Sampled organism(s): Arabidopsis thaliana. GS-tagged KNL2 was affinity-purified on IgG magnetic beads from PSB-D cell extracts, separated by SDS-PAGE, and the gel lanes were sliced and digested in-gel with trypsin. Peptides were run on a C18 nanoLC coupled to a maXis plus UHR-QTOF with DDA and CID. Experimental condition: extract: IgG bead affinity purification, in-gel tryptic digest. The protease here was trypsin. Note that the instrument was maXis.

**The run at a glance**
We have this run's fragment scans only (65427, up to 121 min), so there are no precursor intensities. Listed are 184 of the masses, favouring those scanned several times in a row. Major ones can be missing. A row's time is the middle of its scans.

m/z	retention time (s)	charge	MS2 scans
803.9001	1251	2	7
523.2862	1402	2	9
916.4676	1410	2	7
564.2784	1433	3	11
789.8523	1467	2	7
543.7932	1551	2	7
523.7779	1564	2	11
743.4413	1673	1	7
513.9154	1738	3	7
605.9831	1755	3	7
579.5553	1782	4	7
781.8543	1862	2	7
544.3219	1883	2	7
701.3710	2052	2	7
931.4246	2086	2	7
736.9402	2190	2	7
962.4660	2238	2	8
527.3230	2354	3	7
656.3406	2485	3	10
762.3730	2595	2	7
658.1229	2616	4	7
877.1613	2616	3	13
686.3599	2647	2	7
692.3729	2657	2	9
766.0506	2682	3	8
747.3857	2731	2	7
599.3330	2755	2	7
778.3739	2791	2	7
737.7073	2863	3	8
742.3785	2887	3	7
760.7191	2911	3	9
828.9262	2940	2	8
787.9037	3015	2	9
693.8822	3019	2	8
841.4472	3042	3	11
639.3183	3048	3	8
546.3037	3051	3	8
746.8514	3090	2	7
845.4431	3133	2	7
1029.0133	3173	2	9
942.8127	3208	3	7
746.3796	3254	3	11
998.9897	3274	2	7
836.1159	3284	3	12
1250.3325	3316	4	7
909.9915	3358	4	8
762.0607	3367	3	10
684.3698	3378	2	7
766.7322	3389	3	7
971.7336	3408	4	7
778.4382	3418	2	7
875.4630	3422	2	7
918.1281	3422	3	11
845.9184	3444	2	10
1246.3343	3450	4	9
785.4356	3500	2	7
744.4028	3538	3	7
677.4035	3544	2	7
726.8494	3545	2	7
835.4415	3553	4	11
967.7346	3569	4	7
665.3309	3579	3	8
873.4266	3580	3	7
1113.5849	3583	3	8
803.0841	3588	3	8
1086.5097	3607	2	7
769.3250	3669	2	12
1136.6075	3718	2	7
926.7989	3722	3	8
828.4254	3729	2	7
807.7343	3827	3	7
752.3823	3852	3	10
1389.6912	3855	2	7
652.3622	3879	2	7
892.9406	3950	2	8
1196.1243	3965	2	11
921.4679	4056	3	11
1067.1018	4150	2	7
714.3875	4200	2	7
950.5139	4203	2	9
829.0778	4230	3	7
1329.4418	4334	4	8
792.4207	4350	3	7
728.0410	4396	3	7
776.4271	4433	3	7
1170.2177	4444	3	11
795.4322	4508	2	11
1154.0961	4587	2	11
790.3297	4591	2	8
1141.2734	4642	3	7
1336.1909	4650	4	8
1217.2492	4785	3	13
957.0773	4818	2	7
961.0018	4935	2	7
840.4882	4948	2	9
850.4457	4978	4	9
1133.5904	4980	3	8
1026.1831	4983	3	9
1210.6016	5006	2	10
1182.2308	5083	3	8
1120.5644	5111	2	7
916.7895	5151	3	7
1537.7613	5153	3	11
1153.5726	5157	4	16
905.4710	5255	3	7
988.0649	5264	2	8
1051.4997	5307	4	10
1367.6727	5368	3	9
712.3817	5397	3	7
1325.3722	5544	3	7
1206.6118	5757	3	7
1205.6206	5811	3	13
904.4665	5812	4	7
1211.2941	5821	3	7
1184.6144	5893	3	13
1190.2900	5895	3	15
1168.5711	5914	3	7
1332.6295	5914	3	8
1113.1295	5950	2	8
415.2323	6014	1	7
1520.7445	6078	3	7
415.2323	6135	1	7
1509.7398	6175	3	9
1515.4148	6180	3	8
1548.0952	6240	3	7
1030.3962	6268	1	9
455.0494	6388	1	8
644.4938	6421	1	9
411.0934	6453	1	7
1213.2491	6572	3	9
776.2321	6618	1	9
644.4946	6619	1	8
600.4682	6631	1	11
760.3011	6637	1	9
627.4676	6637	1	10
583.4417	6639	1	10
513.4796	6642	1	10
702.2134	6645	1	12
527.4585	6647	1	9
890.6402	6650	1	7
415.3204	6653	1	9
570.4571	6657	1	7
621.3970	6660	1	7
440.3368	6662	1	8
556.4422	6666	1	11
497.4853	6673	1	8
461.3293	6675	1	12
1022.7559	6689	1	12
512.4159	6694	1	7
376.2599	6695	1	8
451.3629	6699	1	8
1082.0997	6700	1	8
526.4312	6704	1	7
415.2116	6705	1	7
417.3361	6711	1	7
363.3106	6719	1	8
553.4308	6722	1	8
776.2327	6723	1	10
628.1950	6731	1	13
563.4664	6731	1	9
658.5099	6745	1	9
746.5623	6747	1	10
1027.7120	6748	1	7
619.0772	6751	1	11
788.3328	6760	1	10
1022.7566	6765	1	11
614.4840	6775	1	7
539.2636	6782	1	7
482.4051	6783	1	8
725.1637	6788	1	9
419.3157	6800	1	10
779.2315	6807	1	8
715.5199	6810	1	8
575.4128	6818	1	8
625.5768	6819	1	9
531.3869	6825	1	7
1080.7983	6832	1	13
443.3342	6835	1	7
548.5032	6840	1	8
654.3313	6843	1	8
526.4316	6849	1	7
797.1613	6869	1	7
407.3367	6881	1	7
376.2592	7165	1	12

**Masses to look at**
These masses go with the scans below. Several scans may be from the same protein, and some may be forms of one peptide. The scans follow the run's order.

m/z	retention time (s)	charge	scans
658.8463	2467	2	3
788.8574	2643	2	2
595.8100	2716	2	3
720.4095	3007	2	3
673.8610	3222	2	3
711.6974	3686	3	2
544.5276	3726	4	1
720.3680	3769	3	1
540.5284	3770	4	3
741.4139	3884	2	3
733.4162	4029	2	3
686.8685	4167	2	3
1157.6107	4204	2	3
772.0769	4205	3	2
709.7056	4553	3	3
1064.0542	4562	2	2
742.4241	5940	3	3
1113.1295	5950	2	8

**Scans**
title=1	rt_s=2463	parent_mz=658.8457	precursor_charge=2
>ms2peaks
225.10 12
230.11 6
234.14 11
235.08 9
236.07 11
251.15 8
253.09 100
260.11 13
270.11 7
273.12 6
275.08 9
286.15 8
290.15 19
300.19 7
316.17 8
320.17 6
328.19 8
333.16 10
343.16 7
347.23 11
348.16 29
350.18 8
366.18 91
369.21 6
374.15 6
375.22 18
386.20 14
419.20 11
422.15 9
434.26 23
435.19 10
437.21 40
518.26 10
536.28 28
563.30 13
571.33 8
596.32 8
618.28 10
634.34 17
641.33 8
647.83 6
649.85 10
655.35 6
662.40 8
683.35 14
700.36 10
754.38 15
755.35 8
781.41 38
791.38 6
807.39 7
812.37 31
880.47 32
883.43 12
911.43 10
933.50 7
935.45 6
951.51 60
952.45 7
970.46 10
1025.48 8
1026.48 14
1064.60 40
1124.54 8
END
Possible peptides: {"DHLAVFAESLSK": "secure, 99%"}
Protein: Eukaryotic translation initiation factor 3 subunit A (TIF3A1, Q9LD55)
Peak identities: a2 at 225.10, y2 at 234.14, b2-H2O at 235.08, internal-HL at 251.15, b2 at 253.09, y3 at 347.23, b3 at 366.18, b4-H2O at 419.20, y4 at 434.26, b4 at 437.21, b5 at 536.28, y5 at 563.30, y6 at 634.34, p-H2O++ at 649.85, a6 at 655.35, b6 at 683.35, b7 at 754.38, y7 at 781.41, y8 at 880.47, b8 at 883.43, y9-H2O at 933.50, y9 at 951.51, b9-H2O at 952.45, b9 at 970.46, y10 at 1064.60
Probable second peptide in the scan: VC(cam)NFASGLVNVGHNVDDR, 3+, precursor 658.32. Ions: b2 at 260.11, y2 at 290.15, b3 at 374.15, y5 at 618.28, y6 at 755.35, y7 at 812.37, y8 at 911.43, y9 at 1025.48, y10 at 1124.54

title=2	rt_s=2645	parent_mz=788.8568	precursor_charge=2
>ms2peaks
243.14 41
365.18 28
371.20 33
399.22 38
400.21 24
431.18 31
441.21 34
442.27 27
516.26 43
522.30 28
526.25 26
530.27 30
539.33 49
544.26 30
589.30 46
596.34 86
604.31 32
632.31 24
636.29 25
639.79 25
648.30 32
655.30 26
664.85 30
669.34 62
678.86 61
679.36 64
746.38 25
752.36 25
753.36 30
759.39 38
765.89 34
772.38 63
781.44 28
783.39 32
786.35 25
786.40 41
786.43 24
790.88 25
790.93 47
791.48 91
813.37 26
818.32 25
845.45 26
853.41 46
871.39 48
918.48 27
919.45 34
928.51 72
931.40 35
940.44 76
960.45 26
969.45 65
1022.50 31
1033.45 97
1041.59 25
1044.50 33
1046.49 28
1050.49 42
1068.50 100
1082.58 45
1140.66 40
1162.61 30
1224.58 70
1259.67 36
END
Possible peptides: {"SVEDIYGLM(ox)C(cam)M(ox)VK": "probable, 90%"}
Protein: Eukaryotic translation initiation factor 3 subunit A (TIF3A1, Q9LD55)
Peak identities: b4 at 431.18, a5 at 516.26, b5-H2O at 526.25, b5 at 544.26, y5-CH4SO at 636.29, y6 at 813.37, y8 at 1033.45

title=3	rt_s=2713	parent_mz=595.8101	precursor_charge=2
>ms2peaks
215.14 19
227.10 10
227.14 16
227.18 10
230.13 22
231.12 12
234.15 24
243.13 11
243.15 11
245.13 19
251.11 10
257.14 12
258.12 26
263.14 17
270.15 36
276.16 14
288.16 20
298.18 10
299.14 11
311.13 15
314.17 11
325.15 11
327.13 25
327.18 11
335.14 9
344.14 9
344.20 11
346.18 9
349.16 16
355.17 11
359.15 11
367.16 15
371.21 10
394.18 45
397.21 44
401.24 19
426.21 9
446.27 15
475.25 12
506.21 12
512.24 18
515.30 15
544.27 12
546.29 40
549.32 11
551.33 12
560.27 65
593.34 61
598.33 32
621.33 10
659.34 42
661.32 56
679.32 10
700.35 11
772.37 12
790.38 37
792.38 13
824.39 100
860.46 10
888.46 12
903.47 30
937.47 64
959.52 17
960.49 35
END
Possible peptides: {"SSLLMVYYSK": "secure, 99%"}
Protein: Eukaryotic translation initiation factor 3 subunit A (TIF3A1, Q9LD55)
Peak identities: y2 at 234.15, b3-H2O at 270.15, b3 at 288.16, internal-LMV at 344.20, internal-MVY at 394.18, y3 at 397.21, b4 at 401.24, y4 at 560.27, y5 at 659.34, y6-H2O at 772.37, y6 at 790.38, y7 at 903.47

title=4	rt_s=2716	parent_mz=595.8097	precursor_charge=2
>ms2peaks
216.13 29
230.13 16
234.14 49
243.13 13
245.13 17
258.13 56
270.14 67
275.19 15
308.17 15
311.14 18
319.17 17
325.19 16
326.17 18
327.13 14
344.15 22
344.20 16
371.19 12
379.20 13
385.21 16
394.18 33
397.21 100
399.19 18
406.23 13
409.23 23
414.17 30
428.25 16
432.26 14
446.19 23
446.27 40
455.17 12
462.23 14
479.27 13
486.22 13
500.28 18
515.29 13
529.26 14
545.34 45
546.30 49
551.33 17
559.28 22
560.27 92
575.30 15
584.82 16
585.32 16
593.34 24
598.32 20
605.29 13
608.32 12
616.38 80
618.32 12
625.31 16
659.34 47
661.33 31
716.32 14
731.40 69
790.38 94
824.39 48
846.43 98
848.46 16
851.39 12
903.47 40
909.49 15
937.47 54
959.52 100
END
The same precursor as scan 3 and at about the same time. Recurring here: scan 3's y2, y3, y4, y5, y6 and y7.
Possible peptides: {"SSLLMVYYSK": "secure, 99%"}
Protein: Eukaryotic translation initiation factor 3 subunit A (TIF3A1, Q9LD55)
Peak identities: y2-H2O at 216.13, y2 at 234.14, b3-H2O at 270.14, y3-H2O at 379.20, internal-MVY at 394.18, y3 at 397.21, y4 at 560.27, y5 at 659.34, y6 at 790.38, y7 at 903.47

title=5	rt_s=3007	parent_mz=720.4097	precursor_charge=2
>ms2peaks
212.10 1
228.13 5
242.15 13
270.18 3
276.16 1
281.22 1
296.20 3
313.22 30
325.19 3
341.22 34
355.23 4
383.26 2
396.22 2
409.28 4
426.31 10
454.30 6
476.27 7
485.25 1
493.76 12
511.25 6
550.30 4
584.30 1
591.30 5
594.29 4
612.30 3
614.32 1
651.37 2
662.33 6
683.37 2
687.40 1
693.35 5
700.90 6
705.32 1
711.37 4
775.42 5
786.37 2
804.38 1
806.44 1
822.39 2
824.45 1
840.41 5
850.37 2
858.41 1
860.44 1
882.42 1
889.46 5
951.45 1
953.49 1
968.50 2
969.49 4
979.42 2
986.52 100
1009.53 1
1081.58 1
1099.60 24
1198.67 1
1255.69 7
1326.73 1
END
Possible peptides: {"LAGVIPNLADTVEK": "secure, 99%"}
Protein: Eukaryotic translation initiation factor 3 subunit A (TIF3A1, Q9LD55)
Peak identities: internal-PN at 212.10, internal-NL at 228.13, b3 at 242.15, internal-GVI at 270.18, y2 at 276.16, a4 at 313.22, internal-IPN at 325.19, b4 at 341.22, internal-PNLA at 396.22, a5 at 426.31, b5 at 454.30, y4 at 476.27, y9-NH3++ at 485.25, y9++ at 493.76, internal-PNLAD at 511.25, y10++ at 550.30, y5 at 591.30, internal-PNLADT at 612.30, y6 at 662.33, y7 at 775.42, y8 at 889.46, y9-H2O at 968.50, y9-NH3 at 969.49, y9 at 986.52, y10-H2O at 1081.58, y10 at 1099.60, y11 at 1198.67, y12 at 1255.69, y13 at 1326.73

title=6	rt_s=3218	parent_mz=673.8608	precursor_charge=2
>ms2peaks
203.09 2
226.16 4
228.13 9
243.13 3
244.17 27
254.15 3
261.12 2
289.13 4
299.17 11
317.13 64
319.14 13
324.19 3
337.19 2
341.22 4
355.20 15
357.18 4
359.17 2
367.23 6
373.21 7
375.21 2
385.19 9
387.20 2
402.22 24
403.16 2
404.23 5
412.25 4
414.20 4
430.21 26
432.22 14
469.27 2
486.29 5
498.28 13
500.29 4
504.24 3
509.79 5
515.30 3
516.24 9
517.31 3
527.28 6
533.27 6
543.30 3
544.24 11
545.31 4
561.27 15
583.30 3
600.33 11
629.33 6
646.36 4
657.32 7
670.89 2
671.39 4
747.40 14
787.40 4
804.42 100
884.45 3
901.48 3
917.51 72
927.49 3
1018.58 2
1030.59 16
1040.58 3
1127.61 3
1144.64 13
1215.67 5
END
Possible peptides: {"MANLIGFNLEPK": "secure, 99%"}
Protein: Eukaryotic translation initiation factor 3 subunit A (TIF3A1, Q9LD55)
Peak identities: b2 at 203.09, y2-H2O at 226.16, internal-NL at 228.13, internal-LE at 243.13, y2 at 244.17, a3 at 289.13, internal-ANL at 299.17, b3 at 317.13, internal-GFN at 319.14, internal-NLI at 341.22, y3-H2O at 355.20, internal-NLE at 357.18, y3 at 373.21, internal-FNL at 375.21, a4 at 402.22, internal-ANLI at 412.25, b4 at 430.21, internal-IGFN at 432.22, y4 at 486.29, internal-FNLE at 504.24, a5 at 515.30, b5 at 543.30, y5-NH3 at 583.30, y5 at 600.33, y6 at 747.40, y7-NH3 at 787.40, y7 at 804.42, y8 at 917.51, y9 at 1030.59, y10-NH3 at 1127.61, y10 at 1144.64, y11 at 1215.67

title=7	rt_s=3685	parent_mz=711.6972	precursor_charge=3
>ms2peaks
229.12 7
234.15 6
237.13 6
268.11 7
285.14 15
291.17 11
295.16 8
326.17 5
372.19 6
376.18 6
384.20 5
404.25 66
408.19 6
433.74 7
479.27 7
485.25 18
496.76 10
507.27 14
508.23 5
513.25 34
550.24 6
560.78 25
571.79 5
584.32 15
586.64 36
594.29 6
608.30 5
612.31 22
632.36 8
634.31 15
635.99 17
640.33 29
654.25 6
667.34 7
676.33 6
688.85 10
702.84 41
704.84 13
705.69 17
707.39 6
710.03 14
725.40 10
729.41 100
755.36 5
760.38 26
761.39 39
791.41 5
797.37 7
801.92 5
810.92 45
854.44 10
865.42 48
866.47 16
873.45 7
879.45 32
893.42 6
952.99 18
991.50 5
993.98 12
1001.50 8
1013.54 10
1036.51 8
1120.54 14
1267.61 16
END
Possible peptides: {"DLFHVLEHEFHPLDLGSK": "secure, 99%"}
Protein: Eukaryotic translation initiation factor 3 subunit A (TIF3A1, Q9LD55)
Peak identities: b2 at 229.12, y2 at 234.15, internal-FH at 285.14, y3 at 291.17, internal-PLD at 326.17, b3 at 376.18, internal-FHV at 384.20, y4 at 404.25, y8++ at 433.74, a4 at 485.25, y9++ at 507.27, b4 at 513.25, b9++ at 560.78, y10++ at 571.79, a5 at 584.32, y15+++ at 586.64, b5 at 612.31, y6 at 632.36, b10++ at 634.31, y11++ at 640.33, b11++ at 702.84, y12++ at 704.84, p-H2O+++ at 705.69, b6-H2O at 707.39, b6 at 725.40, y7 at 729.41, y13++ at 761.39, y14-H2O++ at 801.92, y14++ at 810.92, b7 at 854.44, b14++ at 865.42, y8 at 866.47, y15++ at 879.45, y16++ at 952.99, b8 at 991.50, b17++ at 993.98, y9 at 1013.54, b9 at 1120.54, b10 at 1267.61

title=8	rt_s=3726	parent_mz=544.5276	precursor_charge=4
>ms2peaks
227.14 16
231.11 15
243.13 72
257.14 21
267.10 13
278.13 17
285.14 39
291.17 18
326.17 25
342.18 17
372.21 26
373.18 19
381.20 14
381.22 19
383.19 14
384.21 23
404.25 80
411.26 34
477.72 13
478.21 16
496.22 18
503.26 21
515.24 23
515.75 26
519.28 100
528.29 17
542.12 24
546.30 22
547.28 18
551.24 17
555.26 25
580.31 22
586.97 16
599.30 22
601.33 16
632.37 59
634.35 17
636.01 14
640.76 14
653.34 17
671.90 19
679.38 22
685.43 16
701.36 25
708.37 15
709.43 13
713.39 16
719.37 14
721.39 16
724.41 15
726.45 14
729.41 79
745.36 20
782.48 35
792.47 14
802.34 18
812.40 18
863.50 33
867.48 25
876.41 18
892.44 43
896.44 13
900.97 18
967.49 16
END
Possible peptides: {"(ac)-DLFHVLEHEFHPLDLGSK": "outside chance, 30%"}
Protein: Eukaryotic translation initiation factor 3 subunit A (TIF3A1, Q9LD55), if the peptide is right
Peak identities: a2 at 243.13, b4++ at 278.13, y3 at 291.17, internal-PLD at 326.17, b6++ at 384.21, y4 at 404.25, y5 at 519.28, internal-HEFH at 551.24, b4 at 555.26, y6 at 632.37, y7 at 729.41, b7 at 896.44

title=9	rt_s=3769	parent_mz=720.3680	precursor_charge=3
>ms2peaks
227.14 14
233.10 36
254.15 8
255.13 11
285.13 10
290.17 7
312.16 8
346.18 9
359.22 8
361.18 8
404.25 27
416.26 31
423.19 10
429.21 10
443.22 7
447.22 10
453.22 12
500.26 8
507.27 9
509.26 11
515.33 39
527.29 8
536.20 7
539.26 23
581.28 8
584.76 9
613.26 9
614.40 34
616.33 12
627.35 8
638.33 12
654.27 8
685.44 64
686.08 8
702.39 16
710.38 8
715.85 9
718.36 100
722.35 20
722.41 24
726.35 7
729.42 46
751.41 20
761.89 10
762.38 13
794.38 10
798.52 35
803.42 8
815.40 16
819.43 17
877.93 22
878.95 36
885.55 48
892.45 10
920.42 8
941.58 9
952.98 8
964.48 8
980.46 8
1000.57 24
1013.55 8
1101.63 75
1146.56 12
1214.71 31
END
Possible peptides: {"(+26)-DLFHVLEHEFHPLDLGSK": "outside chance, 35%"}
Protein: Eukaryotic translation initiation factor 3 subunit A (TIF3A1, Q9LD55), if the peptide is right
Peak identities: a2 at 227.14, b2 at 255.13, y4 at 404.25, b8-H2O++ at 500.26, y9++ at 507.27, b8++ at 509.26, b4 at 539.26, b5 at 638.33, b11++ at 715.85, y7 at 729.42, b6 at 751.41, y16++ at 952.98, y9 at 1013.55, b9 at 1146.56

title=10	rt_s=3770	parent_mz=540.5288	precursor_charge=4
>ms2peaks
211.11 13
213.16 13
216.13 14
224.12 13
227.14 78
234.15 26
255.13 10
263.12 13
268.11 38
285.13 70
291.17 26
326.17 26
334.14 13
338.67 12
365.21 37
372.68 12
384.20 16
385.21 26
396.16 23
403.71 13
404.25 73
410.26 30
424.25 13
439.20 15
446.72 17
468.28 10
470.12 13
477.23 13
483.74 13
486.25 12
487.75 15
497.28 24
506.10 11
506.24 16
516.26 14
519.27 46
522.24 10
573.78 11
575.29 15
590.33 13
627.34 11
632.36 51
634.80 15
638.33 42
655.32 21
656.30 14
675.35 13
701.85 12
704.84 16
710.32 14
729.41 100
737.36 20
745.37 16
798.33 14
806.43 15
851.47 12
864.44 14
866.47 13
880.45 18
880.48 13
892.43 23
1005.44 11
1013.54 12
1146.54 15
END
Relative to scan 7, the neutral mass is about 26.02 Da heavier. Shared peaks include that scan's y2, y3, y4, y6, y7, y8, y9 and y12++. Moved by the same mass, divided by the ion's charge: scan 7's b2 to 255.13, b5 to 638.33, b7 to 880.45, b9 to 1146.54, b9++ to 573.78.
Possible peptides: {"(+26)-DLFHVLEHEFHPLDLGSK": "probable, 85%"}
Protein: Eukaryotic translation initiation factor 3 subunit A (TIF3A1, Q9LD55)
Peak identities: internal-VL at 213.16, y2-H2O at 216.13, a2 at 227.14, y2 at 234.15, b2 at 255.13, internal-FH at 285.13, y3 at 291.17, internal-PLD at 326.17, y7++ at 365.21, internal-FHV at 384.20, y4 at 404.25, internal-LFHV at 497.28, y5 at 519.27, b9++ at 573.78, y6 at 632.36, b5 at 638.33, y12++ at 704.84, y7 at 729.41, y8 at 866.47, b7 at 880.45, y9 at 1013.54, b9 at 1146.54

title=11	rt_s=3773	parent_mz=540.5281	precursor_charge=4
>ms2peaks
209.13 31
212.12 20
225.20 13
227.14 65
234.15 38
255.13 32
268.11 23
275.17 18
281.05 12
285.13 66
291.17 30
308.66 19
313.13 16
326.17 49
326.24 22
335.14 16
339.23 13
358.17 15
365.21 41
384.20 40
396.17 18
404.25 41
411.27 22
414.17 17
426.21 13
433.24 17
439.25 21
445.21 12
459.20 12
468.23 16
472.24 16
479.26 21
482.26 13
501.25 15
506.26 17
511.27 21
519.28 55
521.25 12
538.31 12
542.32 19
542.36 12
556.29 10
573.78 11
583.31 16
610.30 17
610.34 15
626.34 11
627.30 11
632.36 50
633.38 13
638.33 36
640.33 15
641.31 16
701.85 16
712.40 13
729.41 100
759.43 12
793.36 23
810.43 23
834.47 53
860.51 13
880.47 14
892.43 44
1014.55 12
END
The same precursor as scan 10 and at about the same time. The peaks in common include scan 10's b9++, y2, y3, y4, y5, y6, y7 and y7++.
Possible peptides: {"(+26)-DLFHVLEHEFHPLDLGSK": "favoured, 80%"}
Protein: Eukaryotic translation initiation factor 3 subunit A (TIF3A1, Q9LD55), if the peptide is right
Peak identities: a2 at 227.14, y2 at 234.15, b2 at 255.13, y3 at 291.17, internal-PLD at 326.17, y7++ at 365.21, internal-FHV at 384.20, internal-HEF-H2O at 396.17, y4 at 404.25, internal-HEF at 414.17, internal-HVLE at 479.26, y5 at 519.28, b4-H2O at 521.25, b9++ at 573.78, internal-PLDLGS at 583.31, a5 at 610.34, y6 at 632.36, b5 at 638.33, y11++ at 640.33, y7 at 729.41, b7 at 880.47

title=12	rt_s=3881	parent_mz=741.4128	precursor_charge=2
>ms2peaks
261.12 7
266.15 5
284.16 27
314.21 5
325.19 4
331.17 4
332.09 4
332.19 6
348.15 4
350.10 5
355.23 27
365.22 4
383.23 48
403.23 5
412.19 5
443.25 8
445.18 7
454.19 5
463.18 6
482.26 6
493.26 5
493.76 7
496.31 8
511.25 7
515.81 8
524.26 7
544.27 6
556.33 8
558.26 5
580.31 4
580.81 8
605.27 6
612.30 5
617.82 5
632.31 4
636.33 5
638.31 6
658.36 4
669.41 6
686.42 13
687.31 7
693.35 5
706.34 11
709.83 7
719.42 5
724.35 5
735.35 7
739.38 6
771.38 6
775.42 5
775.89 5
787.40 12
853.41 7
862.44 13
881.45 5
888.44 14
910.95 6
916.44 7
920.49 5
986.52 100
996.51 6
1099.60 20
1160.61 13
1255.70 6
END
Possible peptides: {"(ac)-LAGVIPNLADTVEK": "uncertain, 40%"}
Protein: Eukaryotic translation initiation factor 3 subunit A (TIF3A1, Q9LD55), if the peptide is right
Peak identities: b3-H2O at 266.15, b3 at 284.16, internal-IPN at 325.19, a4 at 355.23, b4-H2O at 365.22, b4 at 383.23, y9++ at 493.76, b5 at 496.31, internal-PNLAD at 511.25, internal-PNLADT at 612.30, y7 at 775.42, y9 at 986.52, y10 at 1099.60, y12 at 1255.70

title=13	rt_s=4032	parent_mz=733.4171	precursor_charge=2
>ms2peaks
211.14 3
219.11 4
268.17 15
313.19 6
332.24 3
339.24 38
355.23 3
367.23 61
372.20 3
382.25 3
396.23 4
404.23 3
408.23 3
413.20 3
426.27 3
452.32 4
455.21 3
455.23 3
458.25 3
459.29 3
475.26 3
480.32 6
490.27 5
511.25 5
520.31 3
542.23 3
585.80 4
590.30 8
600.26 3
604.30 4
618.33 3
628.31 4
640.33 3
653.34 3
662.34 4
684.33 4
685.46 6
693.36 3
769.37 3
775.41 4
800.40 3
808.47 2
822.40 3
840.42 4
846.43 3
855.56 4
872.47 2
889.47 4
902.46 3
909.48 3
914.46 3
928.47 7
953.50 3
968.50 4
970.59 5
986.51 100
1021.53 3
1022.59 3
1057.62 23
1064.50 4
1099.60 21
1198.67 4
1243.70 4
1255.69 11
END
Relative to scan 5, the neutral mass is about 26.01 Da heavier. Shared peaks include that scan's y6, y7, y8, y9, y10, y11 and y12. Moved by the same mass: that scan's b3 to 268.17, b4 to 367.23, b5 to 480.32.
Possible peptides: {"(+26)-LAGVIPNLADTVEK": "probable, 90%"}
Protein: Eukaryotic translation initiation factor 3 subunit A (TIF3A1, Q9LD55)
Peak identities: b2 at 211.14, b3 at 268.17, a4 at 339.24, b4 at 367.23, internal-PNLA at 396.23, a5 at 452.32, b5 at 480.32, internal-PNLAD at 511.25, y6 at 662.34, y7 at 775.41, y8 at 889.47, y9-H2O at 968.50, y9 at 986.51, y10 at 1099.60, y11 at 1198.67, y12 at 1255.69

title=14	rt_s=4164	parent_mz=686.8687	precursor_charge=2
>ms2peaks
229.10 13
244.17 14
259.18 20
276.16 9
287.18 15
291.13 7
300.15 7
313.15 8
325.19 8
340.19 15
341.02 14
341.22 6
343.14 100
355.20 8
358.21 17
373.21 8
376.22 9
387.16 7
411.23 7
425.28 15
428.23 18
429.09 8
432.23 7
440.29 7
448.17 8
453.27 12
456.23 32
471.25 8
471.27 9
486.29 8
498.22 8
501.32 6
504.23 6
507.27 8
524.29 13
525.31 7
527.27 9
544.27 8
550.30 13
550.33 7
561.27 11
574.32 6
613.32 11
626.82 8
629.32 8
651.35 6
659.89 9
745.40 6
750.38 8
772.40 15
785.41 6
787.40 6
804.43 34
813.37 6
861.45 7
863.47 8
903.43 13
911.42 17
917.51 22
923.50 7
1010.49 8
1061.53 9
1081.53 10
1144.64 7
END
Relative to scan 6, the neutral mass is about 26.02 Da heavier. Shared peaks include scan 6's y2, y3, y4, y7, y8 and y10. Shifted by that mass: that scan's b2 to 229.10, b3 to 343.14, b4 to 456.23.
Possible peptides: {"(+26)-MANLIGFNLEPK": "probable, 90%"}
Protein: Eukaryotic translation initiation factor 3 subunit A (TIF3A1, Q9LD55)
Peak identities: b2 at 229.10, y2 at 244.17, internal-LEP at 340.19, internal-NLI at 341.22, b3 at 343.14, y3-H2O at 355.20, y3 at 373.21, a4 at 428.23, internal-IGFN at 432.23, b4 at 456.23, y4 at 486.29, y7-NH3 at 787.40, y7 at 804.43, y8 at 917.51, y10 at 1144.64

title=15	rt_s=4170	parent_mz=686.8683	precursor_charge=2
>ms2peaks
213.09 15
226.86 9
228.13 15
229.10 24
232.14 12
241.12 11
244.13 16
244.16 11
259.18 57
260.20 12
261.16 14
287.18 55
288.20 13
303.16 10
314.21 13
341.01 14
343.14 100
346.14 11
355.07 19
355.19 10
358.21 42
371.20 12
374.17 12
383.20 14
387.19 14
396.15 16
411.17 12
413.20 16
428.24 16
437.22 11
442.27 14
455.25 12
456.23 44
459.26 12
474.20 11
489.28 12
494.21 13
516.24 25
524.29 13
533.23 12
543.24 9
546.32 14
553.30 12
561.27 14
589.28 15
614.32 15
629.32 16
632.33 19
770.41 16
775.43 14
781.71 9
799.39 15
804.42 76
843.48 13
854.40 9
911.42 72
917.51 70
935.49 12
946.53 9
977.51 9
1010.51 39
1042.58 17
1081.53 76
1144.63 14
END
Possible peptides: {"(+26)-MANLIGFNLEPK": "uncertain, 40%"}
Protein: Eukaryotic translation initiation factor 3 subunit A (TIF3A1, Q9LD55), if the peptide is right
Peak identities: b2 at 229.10, b3 at 343.14, y3-H2O at 355.19, b4 at 456.23, y8++ at 459.26, y7 at 804.42, y8 at 917.51, y10 at 1144.63

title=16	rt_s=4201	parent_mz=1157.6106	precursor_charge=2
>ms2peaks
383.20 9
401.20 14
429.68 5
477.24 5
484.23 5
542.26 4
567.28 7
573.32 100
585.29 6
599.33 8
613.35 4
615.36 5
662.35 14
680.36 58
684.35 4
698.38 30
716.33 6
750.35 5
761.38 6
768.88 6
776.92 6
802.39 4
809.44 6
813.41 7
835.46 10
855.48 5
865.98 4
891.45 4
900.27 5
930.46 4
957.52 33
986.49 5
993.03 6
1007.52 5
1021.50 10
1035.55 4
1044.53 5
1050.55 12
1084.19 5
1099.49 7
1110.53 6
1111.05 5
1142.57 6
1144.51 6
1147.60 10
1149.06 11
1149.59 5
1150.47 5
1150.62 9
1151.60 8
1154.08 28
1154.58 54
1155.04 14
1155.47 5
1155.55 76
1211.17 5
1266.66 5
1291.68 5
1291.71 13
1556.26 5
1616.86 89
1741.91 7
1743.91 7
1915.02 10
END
Possible peptides: {"(ac)-LSSAPSLPEVQLSQYVPSLEK": "outside chance, 35%"}
Protein: Eukaryotic translation initiation factor 3 subunit A (TIF3A1, Q9LD55), if the peptide is right
Peak identities: b4-H2O at 383.20, b4 at 401.20, b6-H2O at 567.28, y5 at 573.32, b6 at 585.29, b7-H2O at 680.36, b7 at 698.38, y7 at 835.46, y17++ at 957.52, y18++ at 993.03, y9 at 1050.55, b11 at 1151.60, y11 at 1291.68, y14 at 1616.86, b16 at 1741.91

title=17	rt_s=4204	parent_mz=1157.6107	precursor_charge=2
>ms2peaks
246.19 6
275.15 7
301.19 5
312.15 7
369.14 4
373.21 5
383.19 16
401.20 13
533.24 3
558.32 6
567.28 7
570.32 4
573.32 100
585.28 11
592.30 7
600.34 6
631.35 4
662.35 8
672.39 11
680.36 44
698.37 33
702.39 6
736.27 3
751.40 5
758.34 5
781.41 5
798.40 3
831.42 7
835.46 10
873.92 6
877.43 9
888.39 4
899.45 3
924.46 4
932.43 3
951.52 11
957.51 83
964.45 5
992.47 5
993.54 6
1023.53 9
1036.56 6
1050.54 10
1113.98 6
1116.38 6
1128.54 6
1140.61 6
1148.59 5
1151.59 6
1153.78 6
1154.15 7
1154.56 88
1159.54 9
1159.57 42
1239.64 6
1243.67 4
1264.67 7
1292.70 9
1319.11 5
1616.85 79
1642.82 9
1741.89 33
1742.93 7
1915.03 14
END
Possible peptides: {"(ac)-LSSAPSLPEVQLSQYVPSLEK": "probable, 85%"}
Protein: Eukaryotic translation initiation factor 3 subunit A (TIF3A1, Q9LD55)
Peak identities: b3-H2O at 312.15, a4 at 373.21, b4-H2O at 383.19, b4 at 401.20, b6-H2O at 567.28, y5 at 573.32, b6 at 585.28, y6 at 672.39, b7-H2O at 680.36, b7 at 698.37, y13-H2O++ at 751.40, y7 at 835.46, b9 at 924.46, y17++ at 957.51, b10 at 1023.53, y19++ at 1036.56, y9 at 1050.54, p-H2O++ at 1148.59, b11 at 1151.59, b12 at 1264.67, y14 at 1616.85, b15 at 1642.82, b16 at 1741.89

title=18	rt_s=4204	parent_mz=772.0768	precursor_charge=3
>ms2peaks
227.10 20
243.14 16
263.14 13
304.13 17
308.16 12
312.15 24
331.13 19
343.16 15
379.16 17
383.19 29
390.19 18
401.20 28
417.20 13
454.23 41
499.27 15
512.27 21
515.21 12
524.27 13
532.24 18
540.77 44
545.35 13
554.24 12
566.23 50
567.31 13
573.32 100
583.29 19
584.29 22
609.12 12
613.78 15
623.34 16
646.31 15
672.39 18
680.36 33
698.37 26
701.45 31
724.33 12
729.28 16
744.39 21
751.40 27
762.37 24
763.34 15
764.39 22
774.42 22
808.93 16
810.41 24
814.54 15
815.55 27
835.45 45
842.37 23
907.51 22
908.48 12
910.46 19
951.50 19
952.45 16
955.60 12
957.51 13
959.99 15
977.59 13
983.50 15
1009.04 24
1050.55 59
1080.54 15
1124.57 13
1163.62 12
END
Possible peptides: {"(ac)-LSSAPSLPEVQLSQYVPSLEK": "uncertain, 40%"}
Protein: Eukaryotic translation initiation factor 3 subunit A (TIF3A1, Q9LD55), if the peptide is right
Peak identities: b2 at 243.14, b3-H2O at 312.15, internal-SSAP at 343.16, internal-SQY at 379.16, b4-H2O at 383.19, b4 at 401.20, internal-PEVQ at 454.23, internal-PSLPE at 524.27, internal-PEVQL at 567.31, y5 at 573.32, internal-PSLPEV at 623.34, y6 at 672.39, b7-H2O at 680.36, b7 at 698.37, y13-H2O++ at 751.40, y14++ at 808.93, y7 at 835.45, y17++ at 957.51, y9 at 1050.55, y10 at 1163.62

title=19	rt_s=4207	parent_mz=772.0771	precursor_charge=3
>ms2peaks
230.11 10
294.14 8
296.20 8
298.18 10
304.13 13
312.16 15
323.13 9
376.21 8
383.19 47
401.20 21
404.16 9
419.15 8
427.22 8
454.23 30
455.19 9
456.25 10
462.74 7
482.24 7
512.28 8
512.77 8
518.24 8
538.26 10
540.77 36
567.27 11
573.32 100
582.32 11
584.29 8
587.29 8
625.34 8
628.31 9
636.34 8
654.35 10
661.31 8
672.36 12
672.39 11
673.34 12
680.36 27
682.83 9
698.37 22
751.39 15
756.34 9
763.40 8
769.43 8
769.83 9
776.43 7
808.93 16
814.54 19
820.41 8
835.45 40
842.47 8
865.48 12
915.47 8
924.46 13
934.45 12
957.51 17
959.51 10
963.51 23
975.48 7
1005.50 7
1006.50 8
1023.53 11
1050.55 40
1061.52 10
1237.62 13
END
The same neutral mass as scan 17, in a different charge state and at about the same time. The peaks in common include that scan's b7, b9, b10, y5, y6, y7, y9 and y17++.
Possible peptides: {"(ac)-LSSAPSLPEVQLSQYVPSLEK": "favoured, 80%"}
Protein: Eukaryotic translation initiation factor 3 subunit A (TIF3A1, Q9LD55), if the peptide is right
Peak identities: internal-PSL at 298.18, b3-H2O at 312.16, b4-H2O at 383.19, b4 at 401.20, internal-SLPE at 427.22, internal-PEVQ at 454.23, b6-H2O at 567.27, y5 at 573.32, y10++ at 582.32, internal-PEVQLS at 654.35, y6 at 672.39, b7-H2O at 680.36, b7 at 698.37, y13-H2O++ at 751.39, y14++ at 808.93, y7 at 835.45, y15++ at 865.48, b9 at 924.46, y17++ at 957.51, y8 at 963.51, b10 at 1023.53, y9 at 1050.55

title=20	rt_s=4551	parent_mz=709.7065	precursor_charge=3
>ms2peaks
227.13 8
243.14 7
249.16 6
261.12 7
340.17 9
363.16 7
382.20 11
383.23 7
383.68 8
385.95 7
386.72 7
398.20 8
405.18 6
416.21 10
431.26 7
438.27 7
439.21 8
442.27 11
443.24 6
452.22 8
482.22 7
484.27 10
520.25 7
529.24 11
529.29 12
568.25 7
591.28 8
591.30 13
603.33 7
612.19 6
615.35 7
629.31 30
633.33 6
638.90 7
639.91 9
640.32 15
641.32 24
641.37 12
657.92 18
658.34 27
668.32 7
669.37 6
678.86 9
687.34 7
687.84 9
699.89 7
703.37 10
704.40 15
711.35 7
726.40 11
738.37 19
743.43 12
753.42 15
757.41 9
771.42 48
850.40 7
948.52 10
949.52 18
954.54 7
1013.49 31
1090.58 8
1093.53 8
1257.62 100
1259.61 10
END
Possible peptides: {"IESLSQLVPFFQFSEVEK": "probable, 90%"}
Protein: Eukaryotic translation initiation factor 3 subunit A (TIF3A1, Q9LD55)
Peak identities: internal-SLSQ at 416.21, internal-QLVP at 438.27, internal-LSQL at 442.27, b4 at 443.24, y5 at 591.30, y10++ at 629.31, b6-H2O at 640.32, b6-NH3 at 641.32, b6 at 658.34, y6 at 738.37, a7 at 743.43, b7-H2O at 753.42, b7 at 771.42, y8 at 1013.49, y10 at 1257.62

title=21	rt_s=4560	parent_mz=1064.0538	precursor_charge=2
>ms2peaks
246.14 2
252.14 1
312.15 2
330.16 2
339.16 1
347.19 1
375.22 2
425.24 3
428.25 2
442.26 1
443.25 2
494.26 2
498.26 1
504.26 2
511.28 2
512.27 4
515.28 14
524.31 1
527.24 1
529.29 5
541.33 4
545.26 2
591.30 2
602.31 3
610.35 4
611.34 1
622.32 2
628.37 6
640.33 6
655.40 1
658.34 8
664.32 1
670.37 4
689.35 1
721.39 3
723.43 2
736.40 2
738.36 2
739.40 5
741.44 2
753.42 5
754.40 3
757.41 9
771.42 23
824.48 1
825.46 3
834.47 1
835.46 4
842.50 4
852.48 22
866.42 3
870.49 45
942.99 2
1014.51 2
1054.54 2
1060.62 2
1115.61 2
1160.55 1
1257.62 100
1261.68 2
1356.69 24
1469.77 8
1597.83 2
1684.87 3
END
The same neutral mass as scan 20, at another charge and at about the same time. Shared peaks include that scan's b4, b6, b7, y5, y6 and y10.
Possible peptides: {"IESLSQLVPFFQFSEVEK": "secure, 99%"}
Protein: Eukaryotic translation initiation factor 3 subunit A (TIF3A1, Q9LD55)
Peak identities: b3-H2O at 312.15, b3 at 330.16, y3 at 375.22, b4-H2O at 425.24, internal-SQLV at 428.25, internal-LSQL at 442.26, b4 at 443.25, y4 at 504.26, b5-H2O at 512.27, y5 at 591.30, b6-H2O at 640.33, b6 at 658.34, y6 at 738.36, b7-H2O at 753.42, b7-NH3 at 754.40, b7 at 771.42, a8 at 842.50, b8-H2O at 852.48, y7 at 866.42, b8 at 870.49, y16++ at 942.99, y9 at 1160.55, y10 at 1257.62, b11 at 1261.68, y11 at 1356.69, y12 at 1469.77, y13 at 1597.83, y14 at 1684.87

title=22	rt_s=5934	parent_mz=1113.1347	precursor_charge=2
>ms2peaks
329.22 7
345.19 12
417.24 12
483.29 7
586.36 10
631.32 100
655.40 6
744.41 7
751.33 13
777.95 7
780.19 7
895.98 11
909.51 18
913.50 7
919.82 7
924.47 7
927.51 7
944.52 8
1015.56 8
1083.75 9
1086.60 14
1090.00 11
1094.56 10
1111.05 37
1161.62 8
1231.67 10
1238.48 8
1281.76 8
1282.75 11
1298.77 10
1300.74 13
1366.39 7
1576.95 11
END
Possible peptides: {"DLQLIASSVVLAALSIPPFDR": "probable, 90%"}
Protein: Eukaryotic translation initiation factor 3 subunit A (TIF3A1, Q9LD55)
Peak identities: y5 at 631.32, y6 at 744.41, b9-H2O at 909.51, b9 at 927.51, y8 at 944.52, y9 at 1015.56, y10 at 1086.60, b13 at 1281.76, y12 at 1298.77, b16-H2O at 1576.95

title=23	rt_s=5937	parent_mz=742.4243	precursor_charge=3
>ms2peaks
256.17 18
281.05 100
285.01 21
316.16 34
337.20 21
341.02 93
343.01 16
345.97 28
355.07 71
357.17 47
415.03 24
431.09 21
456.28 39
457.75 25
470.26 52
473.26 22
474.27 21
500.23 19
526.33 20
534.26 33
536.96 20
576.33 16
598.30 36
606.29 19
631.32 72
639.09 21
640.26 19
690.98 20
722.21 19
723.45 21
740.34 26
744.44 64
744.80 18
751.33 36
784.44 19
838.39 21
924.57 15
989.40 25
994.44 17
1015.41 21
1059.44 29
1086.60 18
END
Possible peptides: {"DLQLIASSVVLAALSIPPFDR": "probable, 90%"}
Protein: Eukaryotic translation initiation factor 3 subunit A (TIF3A1, Q9LD55)
Peak identities: y5++ at 316.16, b3 at 357.17, b4 at 470.26, y4 at 534.26, y5 at 631.32, y10 at 1086.60

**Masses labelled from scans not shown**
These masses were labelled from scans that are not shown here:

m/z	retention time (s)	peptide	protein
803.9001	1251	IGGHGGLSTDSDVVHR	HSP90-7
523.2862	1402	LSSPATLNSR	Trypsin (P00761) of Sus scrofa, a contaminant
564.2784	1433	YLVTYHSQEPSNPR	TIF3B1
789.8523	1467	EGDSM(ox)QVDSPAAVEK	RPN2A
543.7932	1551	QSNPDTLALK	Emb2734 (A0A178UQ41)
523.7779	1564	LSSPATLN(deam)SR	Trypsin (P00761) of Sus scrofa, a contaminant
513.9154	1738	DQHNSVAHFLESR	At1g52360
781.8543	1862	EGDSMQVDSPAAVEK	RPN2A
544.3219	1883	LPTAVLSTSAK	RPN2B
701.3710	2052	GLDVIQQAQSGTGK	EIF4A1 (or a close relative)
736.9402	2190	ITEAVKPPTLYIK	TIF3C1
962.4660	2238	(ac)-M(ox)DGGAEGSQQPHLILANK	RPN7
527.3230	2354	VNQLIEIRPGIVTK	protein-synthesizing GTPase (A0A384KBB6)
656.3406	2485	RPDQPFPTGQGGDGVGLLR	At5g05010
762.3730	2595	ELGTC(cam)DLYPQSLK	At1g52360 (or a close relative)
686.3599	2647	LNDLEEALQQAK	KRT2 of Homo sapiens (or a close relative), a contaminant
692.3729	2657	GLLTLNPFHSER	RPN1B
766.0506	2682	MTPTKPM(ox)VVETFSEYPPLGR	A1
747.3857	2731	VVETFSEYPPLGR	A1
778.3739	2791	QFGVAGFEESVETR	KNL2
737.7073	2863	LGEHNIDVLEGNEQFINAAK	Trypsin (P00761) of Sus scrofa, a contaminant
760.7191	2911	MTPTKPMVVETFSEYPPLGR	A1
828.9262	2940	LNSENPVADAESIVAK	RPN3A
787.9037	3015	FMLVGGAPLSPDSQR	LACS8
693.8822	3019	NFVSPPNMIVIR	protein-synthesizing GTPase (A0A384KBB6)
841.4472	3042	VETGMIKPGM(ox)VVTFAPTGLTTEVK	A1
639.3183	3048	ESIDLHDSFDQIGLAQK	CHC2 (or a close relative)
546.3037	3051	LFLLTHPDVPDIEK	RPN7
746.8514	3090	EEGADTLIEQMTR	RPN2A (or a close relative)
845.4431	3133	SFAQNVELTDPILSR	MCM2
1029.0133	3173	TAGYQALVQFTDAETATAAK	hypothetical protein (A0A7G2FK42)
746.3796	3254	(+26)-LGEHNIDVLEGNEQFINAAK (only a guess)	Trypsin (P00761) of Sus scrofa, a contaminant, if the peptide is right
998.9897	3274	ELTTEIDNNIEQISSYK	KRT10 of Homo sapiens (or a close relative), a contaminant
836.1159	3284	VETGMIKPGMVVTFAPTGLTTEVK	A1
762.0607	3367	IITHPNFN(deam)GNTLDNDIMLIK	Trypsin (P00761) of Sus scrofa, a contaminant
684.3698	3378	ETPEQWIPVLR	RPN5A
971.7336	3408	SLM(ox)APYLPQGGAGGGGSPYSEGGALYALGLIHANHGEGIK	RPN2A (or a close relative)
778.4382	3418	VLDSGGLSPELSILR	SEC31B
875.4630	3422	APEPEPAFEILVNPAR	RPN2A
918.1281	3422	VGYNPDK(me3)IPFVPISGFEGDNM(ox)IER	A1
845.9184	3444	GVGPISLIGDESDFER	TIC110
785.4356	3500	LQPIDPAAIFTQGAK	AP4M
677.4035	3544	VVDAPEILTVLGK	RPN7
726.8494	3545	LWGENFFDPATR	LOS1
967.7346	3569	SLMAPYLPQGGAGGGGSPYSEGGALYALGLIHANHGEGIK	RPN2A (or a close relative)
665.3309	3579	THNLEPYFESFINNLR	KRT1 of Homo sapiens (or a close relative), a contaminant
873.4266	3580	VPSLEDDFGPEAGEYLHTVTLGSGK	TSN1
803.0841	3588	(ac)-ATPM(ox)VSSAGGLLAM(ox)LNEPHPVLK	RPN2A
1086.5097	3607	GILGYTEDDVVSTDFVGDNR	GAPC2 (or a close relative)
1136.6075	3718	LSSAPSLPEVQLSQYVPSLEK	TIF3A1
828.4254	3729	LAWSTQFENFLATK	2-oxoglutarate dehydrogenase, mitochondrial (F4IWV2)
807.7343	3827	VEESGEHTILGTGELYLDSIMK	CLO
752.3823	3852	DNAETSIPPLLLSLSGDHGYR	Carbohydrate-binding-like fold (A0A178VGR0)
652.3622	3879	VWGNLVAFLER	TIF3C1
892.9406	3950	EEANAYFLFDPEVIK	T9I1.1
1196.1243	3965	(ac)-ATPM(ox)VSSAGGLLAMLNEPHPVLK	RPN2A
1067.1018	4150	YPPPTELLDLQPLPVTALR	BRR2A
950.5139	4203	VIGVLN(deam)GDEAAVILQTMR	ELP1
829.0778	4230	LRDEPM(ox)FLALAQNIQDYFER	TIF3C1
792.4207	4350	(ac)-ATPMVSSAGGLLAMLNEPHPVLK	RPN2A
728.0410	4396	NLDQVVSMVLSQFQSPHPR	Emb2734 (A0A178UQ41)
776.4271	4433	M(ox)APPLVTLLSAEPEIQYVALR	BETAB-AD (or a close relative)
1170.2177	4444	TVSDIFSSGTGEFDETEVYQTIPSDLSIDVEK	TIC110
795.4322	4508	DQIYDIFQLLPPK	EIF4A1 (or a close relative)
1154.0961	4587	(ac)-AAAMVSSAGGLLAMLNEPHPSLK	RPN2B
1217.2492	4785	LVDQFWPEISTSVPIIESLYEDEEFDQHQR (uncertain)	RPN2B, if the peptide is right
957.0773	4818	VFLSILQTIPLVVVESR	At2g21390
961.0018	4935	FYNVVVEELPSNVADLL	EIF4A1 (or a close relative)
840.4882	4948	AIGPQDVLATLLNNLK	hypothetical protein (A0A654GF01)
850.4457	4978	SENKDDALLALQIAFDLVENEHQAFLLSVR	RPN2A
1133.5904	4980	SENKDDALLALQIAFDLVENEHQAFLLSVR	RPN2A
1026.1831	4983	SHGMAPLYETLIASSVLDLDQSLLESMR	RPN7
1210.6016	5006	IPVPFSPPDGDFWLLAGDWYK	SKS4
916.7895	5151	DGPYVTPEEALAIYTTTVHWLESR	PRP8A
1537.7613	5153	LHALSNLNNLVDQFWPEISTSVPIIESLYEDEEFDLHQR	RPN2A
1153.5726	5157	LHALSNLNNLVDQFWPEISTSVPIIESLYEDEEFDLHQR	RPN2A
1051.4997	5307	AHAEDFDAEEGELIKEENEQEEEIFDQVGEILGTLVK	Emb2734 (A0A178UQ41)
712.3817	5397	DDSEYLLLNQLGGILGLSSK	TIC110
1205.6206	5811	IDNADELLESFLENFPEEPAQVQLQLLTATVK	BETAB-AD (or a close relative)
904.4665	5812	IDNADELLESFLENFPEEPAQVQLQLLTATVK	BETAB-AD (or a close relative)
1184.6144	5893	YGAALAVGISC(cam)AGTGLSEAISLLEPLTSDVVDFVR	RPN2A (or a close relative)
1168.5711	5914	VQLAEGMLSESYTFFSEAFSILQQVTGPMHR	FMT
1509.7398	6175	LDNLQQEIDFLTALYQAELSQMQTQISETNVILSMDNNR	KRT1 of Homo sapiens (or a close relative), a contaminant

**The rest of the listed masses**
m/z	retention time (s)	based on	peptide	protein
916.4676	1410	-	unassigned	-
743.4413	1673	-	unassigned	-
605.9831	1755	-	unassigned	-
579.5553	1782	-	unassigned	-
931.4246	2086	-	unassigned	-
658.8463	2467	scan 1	DHLAVFAESLSK	TIF3A1
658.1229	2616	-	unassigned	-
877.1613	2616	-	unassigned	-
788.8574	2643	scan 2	SVEDIYGLM(ox)C(cam)M(ox)VK	TIF3A1
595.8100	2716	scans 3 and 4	SSLLMVYYSK	TIF3A1
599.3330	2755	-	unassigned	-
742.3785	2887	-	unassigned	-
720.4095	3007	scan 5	LAGVIPNLADTVEK	TIF3A1
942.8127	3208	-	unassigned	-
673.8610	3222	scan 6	MANLIGFNLEPK	TIF3A1
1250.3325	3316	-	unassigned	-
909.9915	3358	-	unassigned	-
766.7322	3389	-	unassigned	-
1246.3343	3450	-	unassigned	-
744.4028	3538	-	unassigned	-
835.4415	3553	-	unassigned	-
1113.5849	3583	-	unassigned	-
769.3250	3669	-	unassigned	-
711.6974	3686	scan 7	DLFHVLEHEFHPLDLGSK	TIF3A1
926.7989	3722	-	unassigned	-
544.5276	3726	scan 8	(ac)-DLFHVLEHEFHPLDLGSK (only a guess)	TIF3A1, if the peptide is right
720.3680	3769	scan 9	(+26)-DLFHVLEHEFHPLDLGSK (only a guess)	TIF3A1, if the peptide is right
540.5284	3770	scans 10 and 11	(+26)-DLFHVLEHEFHPLDLGSK	TIF3A1
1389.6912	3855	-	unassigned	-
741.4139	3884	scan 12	(ac)-LAGVIPNLADTVEK (only a guess)	TIF3A1, if the peptide is right
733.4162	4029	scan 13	(+26)-LAGVIPNLADTVEK	TIF3A1
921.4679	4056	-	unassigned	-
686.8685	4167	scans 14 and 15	(+26)-MANLIGFNLEPK	TIF3A1
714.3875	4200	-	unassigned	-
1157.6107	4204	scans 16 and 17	(ac)-LSSAPSLPEVQLSQYVPSLEK	TIF3A1
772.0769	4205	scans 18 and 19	(ac)-LSSAPSLPEVQLSQYVPSLEK (uncertain)	TIF3A1, if the peptide is right
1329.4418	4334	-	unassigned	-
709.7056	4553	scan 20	IESLSQLVPFFQFSEVEK	TIF3A1
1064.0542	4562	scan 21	IESLSQLVPFFQFSEVEK	TIF3A1
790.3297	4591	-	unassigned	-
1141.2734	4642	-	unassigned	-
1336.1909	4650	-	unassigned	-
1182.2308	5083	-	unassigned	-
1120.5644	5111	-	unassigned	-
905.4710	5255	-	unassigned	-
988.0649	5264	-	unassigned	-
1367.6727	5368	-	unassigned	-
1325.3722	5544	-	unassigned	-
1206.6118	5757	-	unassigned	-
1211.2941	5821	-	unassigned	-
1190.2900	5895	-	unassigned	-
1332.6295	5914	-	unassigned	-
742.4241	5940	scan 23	DLQLIASSVVLAALSIPPFDR	TIF3A1
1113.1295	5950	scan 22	DLQLIASSVVLAALSIPPFDR	TIF3A1
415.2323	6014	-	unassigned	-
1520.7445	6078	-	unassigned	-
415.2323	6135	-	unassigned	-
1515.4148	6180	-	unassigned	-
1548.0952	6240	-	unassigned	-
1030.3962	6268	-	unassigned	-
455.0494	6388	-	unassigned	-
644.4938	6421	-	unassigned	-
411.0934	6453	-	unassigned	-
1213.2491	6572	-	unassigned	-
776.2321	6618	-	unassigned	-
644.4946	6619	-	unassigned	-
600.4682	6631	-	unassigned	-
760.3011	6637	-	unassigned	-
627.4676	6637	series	likely a PEG-type polymer or detergent, one of a series 44.026 Da apart in neutral mass	-
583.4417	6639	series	likely a PEG-type polymer or detergent, one of a series 44.026 Da apart in neutral mass	-
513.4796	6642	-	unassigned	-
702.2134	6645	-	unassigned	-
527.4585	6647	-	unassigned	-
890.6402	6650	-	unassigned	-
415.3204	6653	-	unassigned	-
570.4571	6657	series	likely a PEG-type polymer or detergent, one of a series 44.026 Da apart in neutral mass	-
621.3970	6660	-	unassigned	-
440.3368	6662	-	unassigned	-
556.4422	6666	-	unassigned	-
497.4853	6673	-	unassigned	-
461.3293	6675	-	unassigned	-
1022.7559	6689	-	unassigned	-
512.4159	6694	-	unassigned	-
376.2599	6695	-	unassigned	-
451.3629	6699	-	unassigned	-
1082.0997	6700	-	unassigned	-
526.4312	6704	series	likely a PEG-type polymer or detergent, one of a series 44.026 Da apart in neutral mass	-
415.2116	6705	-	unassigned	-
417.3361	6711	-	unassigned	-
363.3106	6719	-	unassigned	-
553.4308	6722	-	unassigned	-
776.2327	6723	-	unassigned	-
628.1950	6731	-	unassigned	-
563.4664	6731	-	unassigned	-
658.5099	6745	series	likely a PEG-type polymer or detergent, one of a series 44.026 Da apart in neutral mass	-
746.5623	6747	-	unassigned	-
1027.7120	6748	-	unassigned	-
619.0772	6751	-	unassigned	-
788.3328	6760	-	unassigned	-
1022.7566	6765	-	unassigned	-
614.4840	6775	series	likely a PEG-type polymer or detergent, one of a series 44.026 Da apart in neutral mass	-
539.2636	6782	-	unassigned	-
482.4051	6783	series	likely a PEG-type polymer or detergent, one of a series 44.026 Da apart in neutral mass	-
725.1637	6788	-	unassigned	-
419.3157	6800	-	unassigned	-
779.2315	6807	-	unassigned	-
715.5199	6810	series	likely a PEG-type polymer or detergent, one of a series 44.026 Da apart in neutral mass	-
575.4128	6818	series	likely a PEG-type polymer or detergent, one of a series 44.026 Da apart in neutral mass	-
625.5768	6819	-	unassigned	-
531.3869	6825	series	likely a PEG-type polymer or detergent, one of a series 44.026 Da apart in neutral mass	-
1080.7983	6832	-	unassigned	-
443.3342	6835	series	likely a PEG-type polymer or detergent, one of a series 44.026 Da apart in neutral mass	-
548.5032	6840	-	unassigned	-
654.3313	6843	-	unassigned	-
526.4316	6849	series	likely a PEG-type polymer or detergent, one of a series 44.026 Da apart in neutral mass	-
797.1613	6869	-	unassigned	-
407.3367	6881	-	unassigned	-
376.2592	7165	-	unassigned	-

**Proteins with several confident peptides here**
- Scans 1, 2, 3, 4, 5, 6, 7, 10, 13, 14, 17, 20, 21, 22 and 23: 9 peptides of Eukaryotic translation initiation factor 3 subunit A (TIF3A1, Q9LD55). These scans cover residues 253-265, 270-279, 315-335, 354-365, 396-413, 428-448, 467-484, 520-531 and 546-559 of its 987 residues. Scans 8, 9, 11, 12, 15, 16, 18 and 19 may belong here too.